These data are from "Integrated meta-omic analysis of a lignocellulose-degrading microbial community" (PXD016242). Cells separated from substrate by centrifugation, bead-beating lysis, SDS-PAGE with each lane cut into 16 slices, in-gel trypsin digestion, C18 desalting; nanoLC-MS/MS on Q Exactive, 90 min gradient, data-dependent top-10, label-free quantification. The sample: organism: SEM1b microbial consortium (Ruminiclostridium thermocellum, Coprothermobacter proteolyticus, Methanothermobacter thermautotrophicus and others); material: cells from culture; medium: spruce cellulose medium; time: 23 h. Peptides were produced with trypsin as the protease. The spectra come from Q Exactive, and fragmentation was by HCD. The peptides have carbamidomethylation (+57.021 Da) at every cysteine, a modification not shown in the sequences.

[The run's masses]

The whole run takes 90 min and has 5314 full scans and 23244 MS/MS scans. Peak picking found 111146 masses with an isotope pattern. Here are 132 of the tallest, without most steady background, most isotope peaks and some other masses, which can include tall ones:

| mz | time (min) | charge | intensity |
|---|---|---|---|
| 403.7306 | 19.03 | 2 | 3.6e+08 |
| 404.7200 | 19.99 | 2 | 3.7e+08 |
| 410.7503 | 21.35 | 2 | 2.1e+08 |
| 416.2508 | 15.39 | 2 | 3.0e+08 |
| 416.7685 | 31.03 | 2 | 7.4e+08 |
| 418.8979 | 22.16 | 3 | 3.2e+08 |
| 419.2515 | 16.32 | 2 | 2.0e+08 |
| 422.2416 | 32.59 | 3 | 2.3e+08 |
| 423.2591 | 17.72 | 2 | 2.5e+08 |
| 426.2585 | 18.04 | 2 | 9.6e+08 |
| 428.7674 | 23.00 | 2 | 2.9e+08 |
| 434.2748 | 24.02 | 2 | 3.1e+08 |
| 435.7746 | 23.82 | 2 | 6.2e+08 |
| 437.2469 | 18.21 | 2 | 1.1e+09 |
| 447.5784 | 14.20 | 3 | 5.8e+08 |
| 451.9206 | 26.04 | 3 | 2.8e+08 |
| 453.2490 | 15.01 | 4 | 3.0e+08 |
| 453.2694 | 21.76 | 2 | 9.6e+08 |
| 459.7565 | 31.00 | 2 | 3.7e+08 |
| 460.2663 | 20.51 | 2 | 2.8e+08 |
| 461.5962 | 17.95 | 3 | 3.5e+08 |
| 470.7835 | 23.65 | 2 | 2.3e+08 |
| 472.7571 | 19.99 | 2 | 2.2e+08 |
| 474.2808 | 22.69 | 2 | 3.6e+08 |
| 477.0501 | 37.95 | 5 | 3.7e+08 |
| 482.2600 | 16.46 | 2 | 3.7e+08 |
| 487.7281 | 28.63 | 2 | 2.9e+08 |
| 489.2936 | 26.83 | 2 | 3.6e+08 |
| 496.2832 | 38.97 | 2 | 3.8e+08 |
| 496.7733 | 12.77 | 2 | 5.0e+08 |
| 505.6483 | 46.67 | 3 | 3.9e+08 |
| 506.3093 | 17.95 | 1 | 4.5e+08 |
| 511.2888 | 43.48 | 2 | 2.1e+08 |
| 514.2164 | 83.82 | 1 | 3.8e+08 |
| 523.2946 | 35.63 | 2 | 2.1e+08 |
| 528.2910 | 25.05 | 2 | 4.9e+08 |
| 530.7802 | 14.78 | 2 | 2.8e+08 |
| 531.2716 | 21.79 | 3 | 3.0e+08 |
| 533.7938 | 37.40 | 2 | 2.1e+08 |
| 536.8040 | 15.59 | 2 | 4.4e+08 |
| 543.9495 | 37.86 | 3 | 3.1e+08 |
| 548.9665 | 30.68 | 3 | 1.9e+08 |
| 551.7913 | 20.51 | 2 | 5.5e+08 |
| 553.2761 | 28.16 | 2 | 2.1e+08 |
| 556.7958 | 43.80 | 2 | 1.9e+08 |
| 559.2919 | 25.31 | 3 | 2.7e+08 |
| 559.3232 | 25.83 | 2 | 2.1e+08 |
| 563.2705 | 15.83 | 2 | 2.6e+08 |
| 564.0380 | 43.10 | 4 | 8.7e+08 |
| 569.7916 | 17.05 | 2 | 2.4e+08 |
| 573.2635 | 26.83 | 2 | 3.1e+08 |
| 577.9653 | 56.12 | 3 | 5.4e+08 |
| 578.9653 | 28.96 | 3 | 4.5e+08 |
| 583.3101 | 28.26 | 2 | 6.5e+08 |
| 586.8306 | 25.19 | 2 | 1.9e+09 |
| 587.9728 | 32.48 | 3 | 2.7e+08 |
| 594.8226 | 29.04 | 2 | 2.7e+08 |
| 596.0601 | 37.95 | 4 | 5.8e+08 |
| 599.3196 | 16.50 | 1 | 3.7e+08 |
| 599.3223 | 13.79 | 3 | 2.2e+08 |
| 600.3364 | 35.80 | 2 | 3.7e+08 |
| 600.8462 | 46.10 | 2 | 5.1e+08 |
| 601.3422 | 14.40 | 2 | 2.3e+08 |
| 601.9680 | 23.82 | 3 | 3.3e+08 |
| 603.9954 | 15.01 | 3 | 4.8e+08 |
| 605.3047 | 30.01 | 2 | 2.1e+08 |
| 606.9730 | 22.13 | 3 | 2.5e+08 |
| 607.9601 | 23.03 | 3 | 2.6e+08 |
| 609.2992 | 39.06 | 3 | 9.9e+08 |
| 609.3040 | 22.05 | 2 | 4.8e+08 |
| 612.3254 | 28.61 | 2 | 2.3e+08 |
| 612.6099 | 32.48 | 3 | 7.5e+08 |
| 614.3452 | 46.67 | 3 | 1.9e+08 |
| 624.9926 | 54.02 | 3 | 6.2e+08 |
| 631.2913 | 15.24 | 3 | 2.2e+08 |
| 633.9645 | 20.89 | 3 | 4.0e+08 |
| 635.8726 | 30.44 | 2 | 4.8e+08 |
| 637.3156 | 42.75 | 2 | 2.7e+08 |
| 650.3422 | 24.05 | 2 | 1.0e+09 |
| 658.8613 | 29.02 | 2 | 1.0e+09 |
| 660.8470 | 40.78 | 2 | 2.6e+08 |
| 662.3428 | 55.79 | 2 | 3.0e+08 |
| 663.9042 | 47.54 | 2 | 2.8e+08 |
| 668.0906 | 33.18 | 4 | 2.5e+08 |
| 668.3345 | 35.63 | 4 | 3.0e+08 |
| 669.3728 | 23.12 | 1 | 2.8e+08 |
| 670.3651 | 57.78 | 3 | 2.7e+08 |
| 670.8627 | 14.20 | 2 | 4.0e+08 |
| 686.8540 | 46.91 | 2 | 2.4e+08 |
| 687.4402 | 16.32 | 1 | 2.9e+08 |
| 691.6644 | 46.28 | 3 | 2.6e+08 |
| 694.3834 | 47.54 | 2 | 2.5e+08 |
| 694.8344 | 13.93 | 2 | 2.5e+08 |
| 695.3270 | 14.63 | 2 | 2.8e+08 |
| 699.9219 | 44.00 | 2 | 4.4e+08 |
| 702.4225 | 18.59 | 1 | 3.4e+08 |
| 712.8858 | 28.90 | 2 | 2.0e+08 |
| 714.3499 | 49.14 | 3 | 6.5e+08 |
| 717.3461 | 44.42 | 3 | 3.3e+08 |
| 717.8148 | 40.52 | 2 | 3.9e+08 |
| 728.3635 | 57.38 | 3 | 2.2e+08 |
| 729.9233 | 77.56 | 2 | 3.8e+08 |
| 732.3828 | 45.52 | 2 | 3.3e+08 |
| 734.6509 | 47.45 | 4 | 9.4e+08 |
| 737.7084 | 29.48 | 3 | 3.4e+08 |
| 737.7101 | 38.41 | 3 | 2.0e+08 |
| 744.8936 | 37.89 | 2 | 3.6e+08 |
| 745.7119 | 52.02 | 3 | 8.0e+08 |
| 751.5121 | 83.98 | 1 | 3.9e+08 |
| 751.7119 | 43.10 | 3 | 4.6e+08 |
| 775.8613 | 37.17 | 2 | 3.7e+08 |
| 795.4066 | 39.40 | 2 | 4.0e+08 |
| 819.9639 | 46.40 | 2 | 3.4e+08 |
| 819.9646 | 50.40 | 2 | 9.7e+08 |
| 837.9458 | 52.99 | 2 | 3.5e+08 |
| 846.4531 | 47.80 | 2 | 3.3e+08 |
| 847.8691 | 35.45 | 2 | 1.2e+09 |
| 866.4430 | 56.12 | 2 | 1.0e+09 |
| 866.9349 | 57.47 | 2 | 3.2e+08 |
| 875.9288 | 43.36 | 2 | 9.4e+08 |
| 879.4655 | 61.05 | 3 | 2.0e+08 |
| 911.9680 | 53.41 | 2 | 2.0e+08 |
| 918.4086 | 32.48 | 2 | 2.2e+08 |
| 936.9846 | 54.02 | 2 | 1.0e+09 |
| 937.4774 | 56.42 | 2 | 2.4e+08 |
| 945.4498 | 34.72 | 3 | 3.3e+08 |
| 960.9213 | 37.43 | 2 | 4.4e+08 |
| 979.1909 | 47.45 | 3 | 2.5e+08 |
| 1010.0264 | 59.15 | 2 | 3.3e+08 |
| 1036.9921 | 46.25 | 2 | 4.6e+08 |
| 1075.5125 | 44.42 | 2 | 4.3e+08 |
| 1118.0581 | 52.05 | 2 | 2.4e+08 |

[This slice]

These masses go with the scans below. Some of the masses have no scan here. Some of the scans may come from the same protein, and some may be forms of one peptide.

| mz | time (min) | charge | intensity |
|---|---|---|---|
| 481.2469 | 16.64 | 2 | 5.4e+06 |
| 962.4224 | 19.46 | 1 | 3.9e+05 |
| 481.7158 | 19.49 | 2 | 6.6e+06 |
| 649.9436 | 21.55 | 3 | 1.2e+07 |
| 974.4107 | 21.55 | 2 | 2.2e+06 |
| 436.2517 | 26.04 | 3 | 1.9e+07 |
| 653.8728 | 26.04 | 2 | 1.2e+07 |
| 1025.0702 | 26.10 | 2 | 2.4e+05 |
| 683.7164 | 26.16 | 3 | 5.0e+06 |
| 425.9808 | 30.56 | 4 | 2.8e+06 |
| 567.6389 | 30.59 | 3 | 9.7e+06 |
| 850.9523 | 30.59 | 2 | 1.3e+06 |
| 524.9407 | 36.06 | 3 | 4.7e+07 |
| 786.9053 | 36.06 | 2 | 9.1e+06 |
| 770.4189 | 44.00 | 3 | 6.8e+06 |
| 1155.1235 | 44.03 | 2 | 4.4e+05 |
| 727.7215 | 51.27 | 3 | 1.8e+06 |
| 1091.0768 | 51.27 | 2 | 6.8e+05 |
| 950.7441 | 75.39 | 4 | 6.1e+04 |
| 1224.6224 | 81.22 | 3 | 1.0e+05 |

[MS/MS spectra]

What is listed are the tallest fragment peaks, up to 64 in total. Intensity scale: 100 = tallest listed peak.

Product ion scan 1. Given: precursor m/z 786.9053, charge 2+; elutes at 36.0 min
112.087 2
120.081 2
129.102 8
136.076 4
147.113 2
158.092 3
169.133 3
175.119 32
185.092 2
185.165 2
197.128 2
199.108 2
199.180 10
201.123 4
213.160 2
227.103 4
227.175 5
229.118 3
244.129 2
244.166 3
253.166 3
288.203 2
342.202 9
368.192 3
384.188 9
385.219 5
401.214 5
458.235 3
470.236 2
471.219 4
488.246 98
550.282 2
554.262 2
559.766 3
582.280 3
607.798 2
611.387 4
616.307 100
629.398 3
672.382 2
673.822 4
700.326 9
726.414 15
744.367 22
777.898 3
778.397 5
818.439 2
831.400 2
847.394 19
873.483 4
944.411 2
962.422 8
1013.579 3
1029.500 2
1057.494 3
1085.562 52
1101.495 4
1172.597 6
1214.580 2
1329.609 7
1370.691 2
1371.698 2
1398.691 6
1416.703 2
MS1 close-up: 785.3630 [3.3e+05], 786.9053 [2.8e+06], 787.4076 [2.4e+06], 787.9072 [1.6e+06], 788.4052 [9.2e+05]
Peak assignments: 175.119 y1+ +R, 401.214 y3+ +PE, 488.246 y4+ +S, 700.326 y6+ +PD, 847.394 y7+ +F, 962.422 y8+ +D, 559.766 y9++ +R, 616.307 y10++ +I, 673.822 y11++ +D, 227.175 b2+ +IL, 342.202 b3+ +D, 611.387 b5+ +IR, 726.414 b6+ +D, 873.483 b7+ +F, 1085.562 b9+ +PD, 1172.597 b10+ +S, 1398.691 b12+ +PE, 158.092 y1-NH3+, 384.188 y3-NH3+, 470.236 y4-H2O+, 471.219 y4-NH3+, 944.411 y8-H2O+, 1101.495 y9-NH3+, 1214.580 y10-NH3+, 607.798 y10-NH3++, 1329.609 y11-NH3+, 199.180 a2+, 1370.691 a12+, 777.898 p-H2O++, 778.397 p-NH3++, 185.092 int(SP), 199.108 int(PE-CO), 201.123 int(LD-CO), 227.103 int(PE), 229.118 int(LD), 385.219 int(DIR), 112.087 imm. R-NH3, 120.081 imm. F, 1371.698 a12+ isotope
Rank 1: ILDIRDFPDSPER
Estimated confidence: confident
Close rivals: none in contention

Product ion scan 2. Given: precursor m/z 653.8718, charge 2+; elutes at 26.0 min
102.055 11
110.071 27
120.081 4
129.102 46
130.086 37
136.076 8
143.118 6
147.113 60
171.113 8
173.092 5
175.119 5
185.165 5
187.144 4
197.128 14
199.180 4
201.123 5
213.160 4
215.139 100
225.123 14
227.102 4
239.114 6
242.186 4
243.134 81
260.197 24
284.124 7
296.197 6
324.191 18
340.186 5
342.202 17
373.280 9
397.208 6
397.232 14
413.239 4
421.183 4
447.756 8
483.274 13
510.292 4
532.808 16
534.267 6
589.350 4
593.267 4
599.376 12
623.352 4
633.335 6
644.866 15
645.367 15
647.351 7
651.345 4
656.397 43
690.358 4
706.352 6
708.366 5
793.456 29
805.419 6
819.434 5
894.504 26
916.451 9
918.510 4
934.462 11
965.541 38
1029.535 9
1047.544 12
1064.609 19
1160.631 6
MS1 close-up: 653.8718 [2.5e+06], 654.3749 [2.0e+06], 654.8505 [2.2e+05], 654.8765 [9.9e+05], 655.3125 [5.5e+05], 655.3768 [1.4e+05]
Peak assignments: 147.113 y1+ +K, 260.197 y2+ +L, 373.280 y3+ +L, 599.376 y5+ +PE, 656.397 y6+ +G, 793.456 y7+ +H, 397.232 y7++, 894.504 y8+ +T, 447.756 y8++, 965.541 y9+ +A, 483.274 y9++, 1064.609 y10+ +V, 532.808 y10++, 589.350 y11++ +L, 243.134 b2+ +EL, 342.202 b3+ +V, 413.239 b4+ +A, 651.345 b6+ +TH, 708.366 b7+ +G, 805.419 b8+ +P, 934.462 b9+ +E, 1047.544 b10+ +L, 1160.631 b11+ +L, 129.102 y1-H2O+, 130.086 y1-NH3+, 242.186 y2-H2O+, 225.123 b2-H2O+, 324.191 b3-H2O+, 633.335 b6-H2O+, 690.358 b7-H2O+, 916.451 b9-H2O+, 1029.535 b10-H2O+, 102.055 a1+, 215.139 a2+, 623.352 a6+, 644.866 p-H2O++, 143.118 int(VA-CO), 171.113 int(VA), 173.092 int(AT), 185.165 int(LV-CO), 213.160 int(LV), 227.102 int(PE), 239.114 int(TH), 284.124 int(GPE), 340.186 int(PEL), 397.208 int(GPEL), 421.183 int(HGPE), 110.071 imm. H, 645.367 p-H2O++ isotope
Rank 1: ELVATHGPELLK
Estimated confidence: confident
Close rivals: none in contention

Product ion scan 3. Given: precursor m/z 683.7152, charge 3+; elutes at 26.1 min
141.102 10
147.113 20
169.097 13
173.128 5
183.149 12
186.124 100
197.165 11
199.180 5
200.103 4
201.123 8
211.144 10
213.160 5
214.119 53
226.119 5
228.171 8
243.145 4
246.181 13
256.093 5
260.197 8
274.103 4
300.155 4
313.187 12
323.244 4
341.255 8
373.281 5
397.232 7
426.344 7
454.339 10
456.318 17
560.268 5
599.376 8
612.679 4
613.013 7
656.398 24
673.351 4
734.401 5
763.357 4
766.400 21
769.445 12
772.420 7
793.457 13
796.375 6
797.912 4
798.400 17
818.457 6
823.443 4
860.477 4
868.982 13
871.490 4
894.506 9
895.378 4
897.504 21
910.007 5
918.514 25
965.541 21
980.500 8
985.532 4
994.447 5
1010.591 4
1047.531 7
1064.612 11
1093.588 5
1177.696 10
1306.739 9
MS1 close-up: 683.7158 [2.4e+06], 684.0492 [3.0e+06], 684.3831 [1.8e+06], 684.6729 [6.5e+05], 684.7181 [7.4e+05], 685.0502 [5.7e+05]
Against scan 2, the neutral mass is about 742.39 Da heavier. Recurring here: scan 2's y3+, y5+, y6+, y7+, y7++, y8+, y9+ and y10+. Moved by the same mass: scan 2's b2+ to 985.532 (b9+ here).
Peak assignments: 147.113 y1+ +K, 260.197 y2+ +L, 373.281 y3+ +L, 599.376 y5+ +PE, 656.398 y6+ +G, 793.457 y7+ +H, 397.232 y7++, 894.506 y8+ +T, 965.541 y9+ +A, 1064.612 y10+ +V, 1177.696 y11+ +L, 1306.739 y12+ +E, 818.457 y15++ +SNK, 868.982 y16++ +T, 918.514 y17++ +V, 612.679 y17+++, 214.119 b2+ +NV, 313.187 b3+ +V, 985.532 b9+, 910.007 y17-NH3++, 186.124 a2+, 173.128 int(VT-CO), 201.123 int(VT), 213.160 int(LV), 243.145 int(NK), 613.013 y17+++ isotope
Rank 1: NVVTSNKELVATHGPELLK
Estimated confidence: confident
Close rivals: none in contention

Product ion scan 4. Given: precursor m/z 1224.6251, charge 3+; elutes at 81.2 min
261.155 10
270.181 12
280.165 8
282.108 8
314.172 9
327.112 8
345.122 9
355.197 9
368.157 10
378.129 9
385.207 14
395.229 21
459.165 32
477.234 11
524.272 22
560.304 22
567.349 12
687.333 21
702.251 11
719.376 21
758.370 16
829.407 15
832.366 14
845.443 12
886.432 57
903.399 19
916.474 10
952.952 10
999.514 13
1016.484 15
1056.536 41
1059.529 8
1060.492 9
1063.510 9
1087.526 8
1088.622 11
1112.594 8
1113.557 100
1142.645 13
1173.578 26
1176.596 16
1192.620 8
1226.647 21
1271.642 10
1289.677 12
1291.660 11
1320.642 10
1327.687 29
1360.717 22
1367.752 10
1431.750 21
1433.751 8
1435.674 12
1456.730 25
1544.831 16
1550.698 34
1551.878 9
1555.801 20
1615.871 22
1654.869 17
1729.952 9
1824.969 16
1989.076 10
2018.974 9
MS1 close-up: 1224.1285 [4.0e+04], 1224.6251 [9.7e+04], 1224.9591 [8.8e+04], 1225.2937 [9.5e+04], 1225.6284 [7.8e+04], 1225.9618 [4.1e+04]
Peak assignments: 395.229 y3+ +FTK, 524.272 y4+ +E, 687.333 y5+ +Y, 758.370 y6+ +A, 829.407 y7+ +A, 886.432 y8+ +G, 999.514 y9+ +I, 1056.536 y10+ +G, 1113.557 y11+ +G, 1226.647 y12+ +I, 1327.687 y13+ +T, 1456.730 y14+ +E, 1555.801 y15+ +V, 1654.869 y16+ +V, 1824.969 y18+ +GI, 1176.596 y23++, 477.234 b4+, 719.376 b6+ +KN, 1060.492 b9+ +PDE, 1173.578 b10+ +I, 1320.642 b11+ +F, 1435.674 b12+ +D, 1550.698 b13+ +D, 952.952 b17++, 1271.642 b23-NH3++, 270.181 int(GIV), 355.197 int(PSIG), 378.129 int(FDD), 567.349 int(PSIGIV)
Rank 1: DLFTKNPDEIFDDPSIGIVVETIGGIGAAYEFTK
Estimated confidence: confident
Close rivals: none in contention

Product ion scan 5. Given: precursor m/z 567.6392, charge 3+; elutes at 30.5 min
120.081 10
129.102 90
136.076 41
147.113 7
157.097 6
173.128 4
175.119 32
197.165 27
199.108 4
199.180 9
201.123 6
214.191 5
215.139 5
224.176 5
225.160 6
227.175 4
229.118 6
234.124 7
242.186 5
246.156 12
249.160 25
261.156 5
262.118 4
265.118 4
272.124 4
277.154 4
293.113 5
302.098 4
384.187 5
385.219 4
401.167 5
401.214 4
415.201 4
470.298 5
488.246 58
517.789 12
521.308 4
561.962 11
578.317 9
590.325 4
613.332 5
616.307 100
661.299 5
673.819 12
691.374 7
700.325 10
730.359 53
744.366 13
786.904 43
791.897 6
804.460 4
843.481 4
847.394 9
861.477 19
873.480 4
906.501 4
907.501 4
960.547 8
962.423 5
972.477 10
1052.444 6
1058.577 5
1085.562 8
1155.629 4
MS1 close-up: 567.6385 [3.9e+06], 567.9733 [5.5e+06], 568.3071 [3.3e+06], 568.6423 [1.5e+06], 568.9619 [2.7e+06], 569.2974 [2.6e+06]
Against scan 1, the neutral mass is about 128.10 Da heavier. The peaks in common include that scan's y1+, y3+, y4+, y6+, y7+, y8+, y10++ and y11++. Shifted by that mass: scan 1's b3+ to 470.298 (b4+ here).
Peak assignments: 175.119 y1+ +R, 401.214 y3+ +PE, 488.246 y4+ +S, 700.325 y6+ +PD, 847.394 y7+ +F, 962.423 y8+ +D, 616.307 y10++ +IR, 673.819 y11++ +D, 730.359 y12++ +L, 786.904 y13++ +I, 242.186 b2+ +KI, 470.298 b4+ +LD, 384.187 y3-NH3+, 224.176 b2-H2O+, 225.160 b2-NH3+, 214.191 a2+, 561.962 p-NH3+++, 199.180 int(IL-CO), 201.123 int(LD-CO), 227.175 int(IL), 229.118 int(LD), 385.219 int(DIR), 120.081 imm. F
Rank 1: KILDIRDFPDSPER
Estimated confidence: confident
Close rivals: none in contention

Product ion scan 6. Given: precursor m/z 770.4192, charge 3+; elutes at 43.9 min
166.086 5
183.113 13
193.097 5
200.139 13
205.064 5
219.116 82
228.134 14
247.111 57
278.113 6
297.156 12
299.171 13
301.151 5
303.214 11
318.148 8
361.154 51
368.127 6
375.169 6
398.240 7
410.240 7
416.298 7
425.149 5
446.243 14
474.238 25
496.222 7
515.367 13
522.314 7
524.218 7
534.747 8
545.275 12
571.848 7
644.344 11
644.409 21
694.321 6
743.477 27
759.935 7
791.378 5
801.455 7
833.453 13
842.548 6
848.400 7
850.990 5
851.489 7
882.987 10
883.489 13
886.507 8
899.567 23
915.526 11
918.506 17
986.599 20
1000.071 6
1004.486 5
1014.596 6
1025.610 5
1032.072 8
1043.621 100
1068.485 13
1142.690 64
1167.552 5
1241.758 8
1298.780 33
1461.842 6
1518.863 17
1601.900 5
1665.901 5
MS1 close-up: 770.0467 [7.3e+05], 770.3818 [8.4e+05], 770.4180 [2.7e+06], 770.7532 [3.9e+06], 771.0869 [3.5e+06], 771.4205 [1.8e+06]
Peak assignments: 303.214 y2+ +RK, 416.298 y3+ +I, 515.367 y4+ +V, 644.409 y5+ +E, 743.477 y6+ +V, 842.548 y7+ +V, 899.567 y8+ +G, 986.599 y9+ +S, 1043.621 y10+ +G, 522.314 y10++, 1142.690 y11+ +V, 571.848 y11++, 1241.758 y12+ +V, 1298.780 y13+ +G, 1461.842 y14+ +Y, 1518.863 y15+ +G, 759.935 y15++, 1665.901 y16+ +M[Oxidation], 833.453 y16++, 882.987 y17++ +V, 918.506 y18++ +A, 1032.072 y20++ +NI, 247.111 b2+ +M[Oxidation]V, 361.154 b3+ +N, 474.238 b4+ +I, 545.275 b5+ +A, 644.344 b6+ +V, 791.378 b7+ +M[Oxidation], 848.400 b8+ +G, 1068.485 b10+ +YG, 1167.552 b11+ +V, 200.139 y3-NH3++, 1025.610 y10-H2O+, 1601.900 y16-CH4SO+, 801.455 y16-CH4SO++, 850.990 y17-CH4SO++, 886.507 y18-CH4SO++, 1000.071 y20-CH4SO++, 183.113 b2-CH4SO+, 297.156 b3-CH4SO+, 410.240 b4-CH4SO+, 1004.486 b10-CH4SO+, 219.116 a2+, 446.243 a4+, 205.064 int(M[Oxidation]G), 228.134 int(NI), 278.113 int(GYG), 299.171 int(NIA), 301.151 int(VGSG), 318.148 int(AVM[Oxidation]), 368.127 int(M[Oxidation]GY), 375.169 int(AVM[Oxidation]G), 398.240 int(VNIA), 425.149 int(M[Oxidation]GYG), 851.489 y17-CH4SO++ isotope, 883.489 y17++ isotope
Rank 1: M[Oxidation]VNIAVM[Oxidation]GYGVVGSGVVEVIRK
Estimated confidence: confident
Close rivals: none in contention

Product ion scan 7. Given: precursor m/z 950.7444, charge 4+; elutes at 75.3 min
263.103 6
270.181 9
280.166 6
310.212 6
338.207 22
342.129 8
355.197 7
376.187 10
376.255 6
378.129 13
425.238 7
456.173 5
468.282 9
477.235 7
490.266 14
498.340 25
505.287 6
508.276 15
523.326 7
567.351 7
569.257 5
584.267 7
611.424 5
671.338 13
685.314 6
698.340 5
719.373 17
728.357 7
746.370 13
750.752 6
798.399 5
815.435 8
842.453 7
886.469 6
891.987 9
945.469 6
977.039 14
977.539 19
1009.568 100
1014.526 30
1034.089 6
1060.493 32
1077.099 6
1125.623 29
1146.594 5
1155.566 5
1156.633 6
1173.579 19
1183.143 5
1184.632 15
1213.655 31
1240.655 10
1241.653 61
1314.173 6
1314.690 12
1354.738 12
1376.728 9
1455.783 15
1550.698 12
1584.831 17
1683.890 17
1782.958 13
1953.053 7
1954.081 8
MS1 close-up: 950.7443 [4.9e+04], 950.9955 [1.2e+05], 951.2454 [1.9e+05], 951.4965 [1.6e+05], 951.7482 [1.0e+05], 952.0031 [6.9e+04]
Compared with scan 4, this peptide measures about 128.10 Da heavier. The peaks in common include that scan's b4+, b6+, b9+, b10+ and b13+. Moved by the same mass: that scan's y3+ to 523.326 (y4+ here), y5+ to 815.435 (y6+ here), y6+ to 886.469 (y7+ here), y8+ to 1014.526 (y9+ here), y10+ to 1184.632 (y11+ here).
Peak assignments: 376.255 y3+ +TKK, 523.326 y4+ +F, 815.435 y6+ +YE, 886.469 y7+ +A, 1014.526 y9+ +GA, 1184.632 y11+ +GI, 1241.653 y12+ +G, 1354.738 y13+ +I, 1455.783 y14+ +T, 1584.831 y15+ +E, 1683.890 y16+ +V, 842.453 y16++, 1782.958 y17+ +V, 891.987 y17++, 1953.053 y19+ +GI, 977.039 y19++, 1077.099 y21++ +SI, 1125.623 y22++ +P, 750.752 y22+++, 1183.143 y23++ +D, 1240.655 y24++ +D, 1314.173 y25++ +F, 376.187 b3+ +DLF, 477.235 b4+ +T, 719.373 b6+ +KN, 1060.493 b9+ +PDE, 1173.579 b10+ +I, 1550.698 b13+ +FDD, 1155.566 b10-H2O+, 263.103 int(FD), 270.181 int(GIV), 342.129 int(PDE), 355.197 int(PSIG), 378.129 int(FDD), 456.173 int(NPDE), 468.282 int(PSIGI), 567.351 int(PSIGIV), 977.539 y19++ isotope
Rank 1: DLFTKNPDEIFDDPSIGIVVETIGGIGAAYEFTKK
Estimated confidence: confident
Close rivals: none in contention

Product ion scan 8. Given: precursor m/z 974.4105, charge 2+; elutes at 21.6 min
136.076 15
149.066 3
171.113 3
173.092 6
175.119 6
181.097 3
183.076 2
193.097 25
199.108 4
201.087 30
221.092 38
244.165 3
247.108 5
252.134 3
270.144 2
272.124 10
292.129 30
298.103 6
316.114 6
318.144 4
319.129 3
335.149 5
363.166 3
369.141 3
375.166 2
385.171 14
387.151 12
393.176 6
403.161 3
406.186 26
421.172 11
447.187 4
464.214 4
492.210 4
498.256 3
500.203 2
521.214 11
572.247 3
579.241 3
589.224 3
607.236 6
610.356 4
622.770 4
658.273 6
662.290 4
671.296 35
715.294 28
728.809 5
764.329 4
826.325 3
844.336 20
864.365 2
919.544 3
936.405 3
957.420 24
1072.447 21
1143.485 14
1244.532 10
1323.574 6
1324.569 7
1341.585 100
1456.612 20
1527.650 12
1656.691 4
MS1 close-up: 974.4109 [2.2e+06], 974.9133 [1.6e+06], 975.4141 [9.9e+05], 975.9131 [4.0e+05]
Peak assignments: 175.119 y1+ +R, 335.149 y2+ +C, 406.186 y3+ +A, 521.214 y4+ +D, 658.273 y5+ +H, 715.294 y6+ +G, 844.336 y7+ +E, 957.420 y8+ +I, 1072.447 y9+ +D, 1143.485 y10+ +A, 572.247 y10++, 1244.532 y11+ +T, 622.770 y11++, 1341.585 y12+ +P, 671.296 y12++, 1456.612 y13+ +D, 728.809 y13++, 1527.650 y14+ +A, 764.329 y14++, 1656.691 y15+ +E, 864.365 y16++ +A, 221.092 b2+ +GY, 292.129 b3+ +A, 421.172 b4+ +E, 492.210 b5+ +A, 607.236 b6+ +D, 826.325 y7-H2O+, 1323.574 y12-H2O+, 1324.569 y12-NH3+, 662.290 y12-H2O++, 403.161 b4-H2O+, 589.224 b6-H2O+, 193.097 a2+, 393.176 a4+, 464.214 a5+, 579.241 a6+, 171.113 int(PT-CO), 173.092 int(TA), 181.097 int(PT-H2O), 183.076 int(AE-H2O), 199.108 int(PT), 201.087 int(AE), 252.134 int(PTA-H2O), 270.144 int(PTA), 272.124 int(AEA), 298.103 int(EAD-H2O), 316.114 int(EAD), 385.171 int(ADPT), 387.151 int(AEAD), 498.256 int(PTADI), 136.076 imm. Y
Rank 1: GYAEADPTADIEGHDACR
Estimated confidence: confident
Close rivals: none in contention

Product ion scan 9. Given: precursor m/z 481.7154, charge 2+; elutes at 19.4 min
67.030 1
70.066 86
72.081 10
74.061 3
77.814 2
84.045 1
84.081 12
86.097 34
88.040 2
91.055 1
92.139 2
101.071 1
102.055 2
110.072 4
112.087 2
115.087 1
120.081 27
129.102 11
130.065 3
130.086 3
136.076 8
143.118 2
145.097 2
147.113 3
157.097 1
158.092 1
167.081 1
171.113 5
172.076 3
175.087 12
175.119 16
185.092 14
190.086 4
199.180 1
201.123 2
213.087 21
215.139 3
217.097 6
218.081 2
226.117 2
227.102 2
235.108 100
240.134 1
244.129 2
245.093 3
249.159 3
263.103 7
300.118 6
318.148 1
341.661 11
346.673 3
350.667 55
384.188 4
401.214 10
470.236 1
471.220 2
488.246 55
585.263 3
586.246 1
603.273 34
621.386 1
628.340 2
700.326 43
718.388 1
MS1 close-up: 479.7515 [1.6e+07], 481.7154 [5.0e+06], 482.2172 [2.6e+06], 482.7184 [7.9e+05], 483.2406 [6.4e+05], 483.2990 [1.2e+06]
Against scan 1, the neutral mass is about 610.38 Da lighter. Recurring here: scan 1's y1+, y3+, y4+ and y6+. Shifted by that mass: scan 1's b7+ to 263.103 (b2+ here).
Peak assignments: 175.119 y1+ +R, 401.214 y3+ +PE, 488.246 y4+ +S, 603.273 y5+ +D, 700.326 y6+ +P, 350.667 y6++, 263.103 b2+ +DF, 158.092 y1-NH3+, 384.188 y3-NH3+, 470.236 y4-H2O+, 471.220 y4-NH3+, 585.263 y5-H2O+, 586.246 y5-NH3+, 341.661 y6-H2O++, 245.093 b2-H2O+, 88.040 a1+, 235.108 a2+, 157.097 int(SP-CO), 167.081 int(SP-H2O), 185.092 int(SP), 213.087 int(PD), 227.102 int(PE), 300.118 int(PDS), 70.066 imm. P, 84.045 imm. E-H2O, 102.055 imm. E, 112.087 imm. R-NH3, 120.081 imm. F
Rank 1: DFPDSPER
Estimated confidence: confident
Close rivals: none in contention

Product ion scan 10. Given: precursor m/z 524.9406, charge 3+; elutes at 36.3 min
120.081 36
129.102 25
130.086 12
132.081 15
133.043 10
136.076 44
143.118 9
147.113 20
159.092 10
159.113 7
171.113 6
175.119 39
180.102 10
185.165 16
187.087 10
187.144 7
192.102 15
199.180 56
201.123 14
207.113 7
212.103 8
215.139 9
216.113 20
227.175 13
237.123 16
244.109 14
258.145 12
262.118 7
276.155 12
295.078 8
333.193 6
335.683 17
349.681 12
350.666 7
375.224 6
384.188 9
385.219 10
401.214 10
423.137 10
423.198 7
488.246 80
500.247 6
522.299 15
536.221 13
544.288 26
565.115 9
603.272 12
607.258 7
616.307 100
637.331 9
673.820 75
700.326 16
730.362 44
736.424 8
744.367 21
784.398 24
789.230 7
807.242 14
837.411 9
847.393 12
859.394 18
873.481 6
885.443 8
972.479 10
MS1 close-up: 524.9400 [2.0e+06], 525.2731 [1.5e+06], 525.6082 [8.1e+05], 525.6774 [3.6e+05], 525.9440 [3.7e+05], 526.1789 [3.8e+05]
Same neutral mass as scan 1, in a different charge state and at about the same time. Recurring here: that scan's b7+, y1+, y3+, y4+, y6+, y7+, y10++ and y11++.
Peak assignments: 175.119 y1+ +R, 401.214 y3+ +PE, 488.246 y4+ +S, 603.272 y5+ +D, 700.326 y6+ +P, 350.666 y6++, 847.393 y7+ +F, 616.307 y10++ +IRD, 673.820 y11++ +D, 730.362 y12++ +L, 227.175 b2+ +IL, 873.481 b7+, 384.188 y3-NH3+, 199.180 a2+, 385.219 int(DIR), 500.247 int(DIRD), 120.081 imm. F
Rank 1: ILDIRDFPDSPER
Estimated confidence: confident
Close rivals: none in contention

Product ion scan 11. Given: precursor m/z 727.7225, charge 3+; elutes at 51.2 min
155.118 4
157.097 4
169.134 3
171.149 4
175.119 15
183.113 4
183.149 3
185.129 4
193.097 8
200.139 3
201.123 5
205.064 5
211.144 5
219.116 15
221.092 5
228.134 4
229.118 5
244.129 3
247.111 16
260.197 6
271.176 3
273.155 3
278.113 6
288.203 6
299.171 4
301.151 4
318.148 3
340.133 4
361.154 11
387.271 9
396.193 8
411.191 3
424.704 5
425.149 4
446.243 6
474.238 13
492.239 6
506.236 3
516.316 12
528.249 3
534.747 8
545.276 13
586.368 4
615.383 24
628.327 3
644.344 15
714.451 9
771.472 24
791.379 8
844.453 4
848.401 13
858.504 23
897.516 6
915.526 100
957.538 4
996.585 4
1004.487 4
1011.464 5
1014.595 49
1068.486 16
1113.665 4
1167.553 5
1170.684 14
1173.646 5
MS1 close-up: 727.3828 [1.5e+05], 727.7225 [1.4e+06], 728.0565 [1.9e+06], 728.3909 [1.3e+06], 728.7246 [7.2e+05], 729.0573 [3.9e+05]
Compared with scan 6, this peptide measures about 128.09 Da lighter. Recurring here: that scan's b3+, b4+, b5+, b6+, b7+, b8+, b10+ and b11+. Moved by the same mass: scan 6's y2+ to 175.119 (y1+ here), y3+ to 288.203 (y2+ here), y4+ to 387.271 (y3+ here), y5+ to 516.316 (y4+ here), y6+ to 615.383 (y5+ here).
Peak assignments: 175.119 y1+ +R, 288.203 y2+ +I, 387.271 y3+ +V, 516.316 y4+ +E, 615.383 y5+ +V, 714.451 y6+ +V, 771.472 y7+ +G, 858.504 y8+ +S, 915.526 y9+ +G, 1014.595 y10+ +V, 1113.665 y11+ +V, 1170.684 y12+ +G, 247.111 b2+ +M[Oxidation]V, 361.154 b3+ +N, 474.238 b4+ +I, 545.276 b5+ +A, 644.344 b6+ +V, 791.379 b7+ +M[Oxidation], 848.401 b8+ +G, 1011.464 b9+ +Y, 1068.486 b10+ +G, 1167.553 b11+ +V, 271.176 y2-NH3+, 897.516 y9-H2O+, 996.585 y10-H2O+, 183.113 b2-CH4SO+, 528.249 b5-NH3+, 1004.487 b10-CH4SO+, 219.116 a2+, 446.243 a4+, 157.097 int(GV), 185.129 int(IA), 193.097 int(GY-CO), 200.139 int(NI-CO), 201.123 int(VE-CO), 205.064 int(M[Oxidation]G), 221.092 int(GY), 228.134 int(NI), 229.118 int(VE), 244.129 int(VGS), 278.113 int(GYG), 299.171 int(NIA), 301.151 int(VGSG), 318.148 int(AVM[Oxidation]), 425.149 int(M[Oxidation]GYG)
Rank 1: M[Oxidation]VNIAVM[Oxidation]GYGVVGSGVVEVIR
Estimated confidence: confident
Close rivals: none in contention

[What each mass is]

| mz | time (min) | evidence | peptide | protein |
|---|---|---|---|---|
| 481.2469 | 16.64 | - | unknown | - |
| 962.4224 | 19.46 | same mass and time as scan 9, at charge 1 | DFPDSPER | Homoserine dehydrogenase (A3DF79) |
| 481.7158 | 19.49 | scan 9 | DFPDSPER | Homoserine dehydrogenase (A3DF79) |
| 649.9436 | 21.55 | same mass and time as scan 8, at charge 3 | GYAEADPTADIEGHDACR | Homoserine dehydrogenase (A3DF79) |
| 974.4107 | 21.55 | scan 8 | GYAEADPTADIEGHDACR | Homoserine dehydrogenase (A3DF79) |
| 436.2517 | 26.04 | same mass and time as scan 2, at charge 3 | ELVATHGPELLK | Homoserine dehydrogenase (A3DF79) |
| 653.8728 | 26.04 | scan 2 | ELVATHGPELLK | Homoserine dehydrogenase (A3DF79) |
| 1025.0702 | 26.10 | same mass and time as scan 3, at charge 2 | NVVTSNKELVATHGPELLK | Homoserine dehydrogenase (A3DF79) |
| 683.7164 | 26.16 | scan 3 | NVVTSNKELVATHGPELLK | Homoserine dehydrogenase (A3DF79) |
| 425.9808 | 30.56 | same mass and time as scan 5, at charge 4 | KILDIRDFPDSPER | Homoserine dehydrogenase (A3DF79) |
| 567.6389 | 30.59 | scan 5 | KILDIRDFPDSPER | Homoserine dehydrogenase (A3DF79) |
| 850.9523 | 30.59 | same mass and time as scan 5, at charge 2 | KILDIRDFPDSPER | Homoserine dehydrogenase (A3DF79) |
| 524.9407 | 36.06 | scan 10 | ILDIRDFPDSPER | Homoserine dehydrogenase (A3DF79) |
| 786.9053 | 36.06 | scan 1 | ILDIRDFPDSPER | Homoserine dehydrogenase (A3DF79) |
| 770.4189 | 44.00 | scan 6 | M[Oxidation]VNIAVM[Oxidation]GYGVVGSGVVEVIRK | Homoserine dehydrogenase (A3DF79) |
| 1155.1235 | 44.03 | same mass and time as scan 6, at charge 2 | M[Oxidation]VNIAVM[Oxidation]GYGVVGSGVVEVIRK | Homoserine dehydrogenase (A3DF79) |
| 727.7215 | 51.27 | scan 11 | M[Oxidation]VNIAVM[Oxidation]GYGVVGSGVVEVIR | Homoserine dehydrogenase (A3DF79) |
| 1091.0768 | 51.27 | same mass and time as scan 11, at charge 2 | M[Oxidation]VNIAVM[Oxidation]GYGVVGSGVVEVIR | Homoserine dehydrogenase (A3DF79) |
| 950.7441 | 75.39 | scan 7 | DLFTKNPDEIFDDPSIGIVVETIGGIGAAYEFTKK | Homoserine dehydrogenase (A3DF79) |
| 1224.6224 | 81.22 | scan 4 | DLFTKNPDEIFDDPSIGIVVETIGGIGAAYEFTK | Homoserine dehydrogenase (A3DF79) |

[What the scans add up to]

- Scans 1, 2, 3, 4, 5, 6, 7, 8, 9, 10 and 11: 10 peptides of Homoserine dehydrogenase (Cthe_1376, A3DF79, Acetivibrio thermocellus). These scans cover residues 1-22, 39-87, 94-112 and 182-199 of its 415 residues.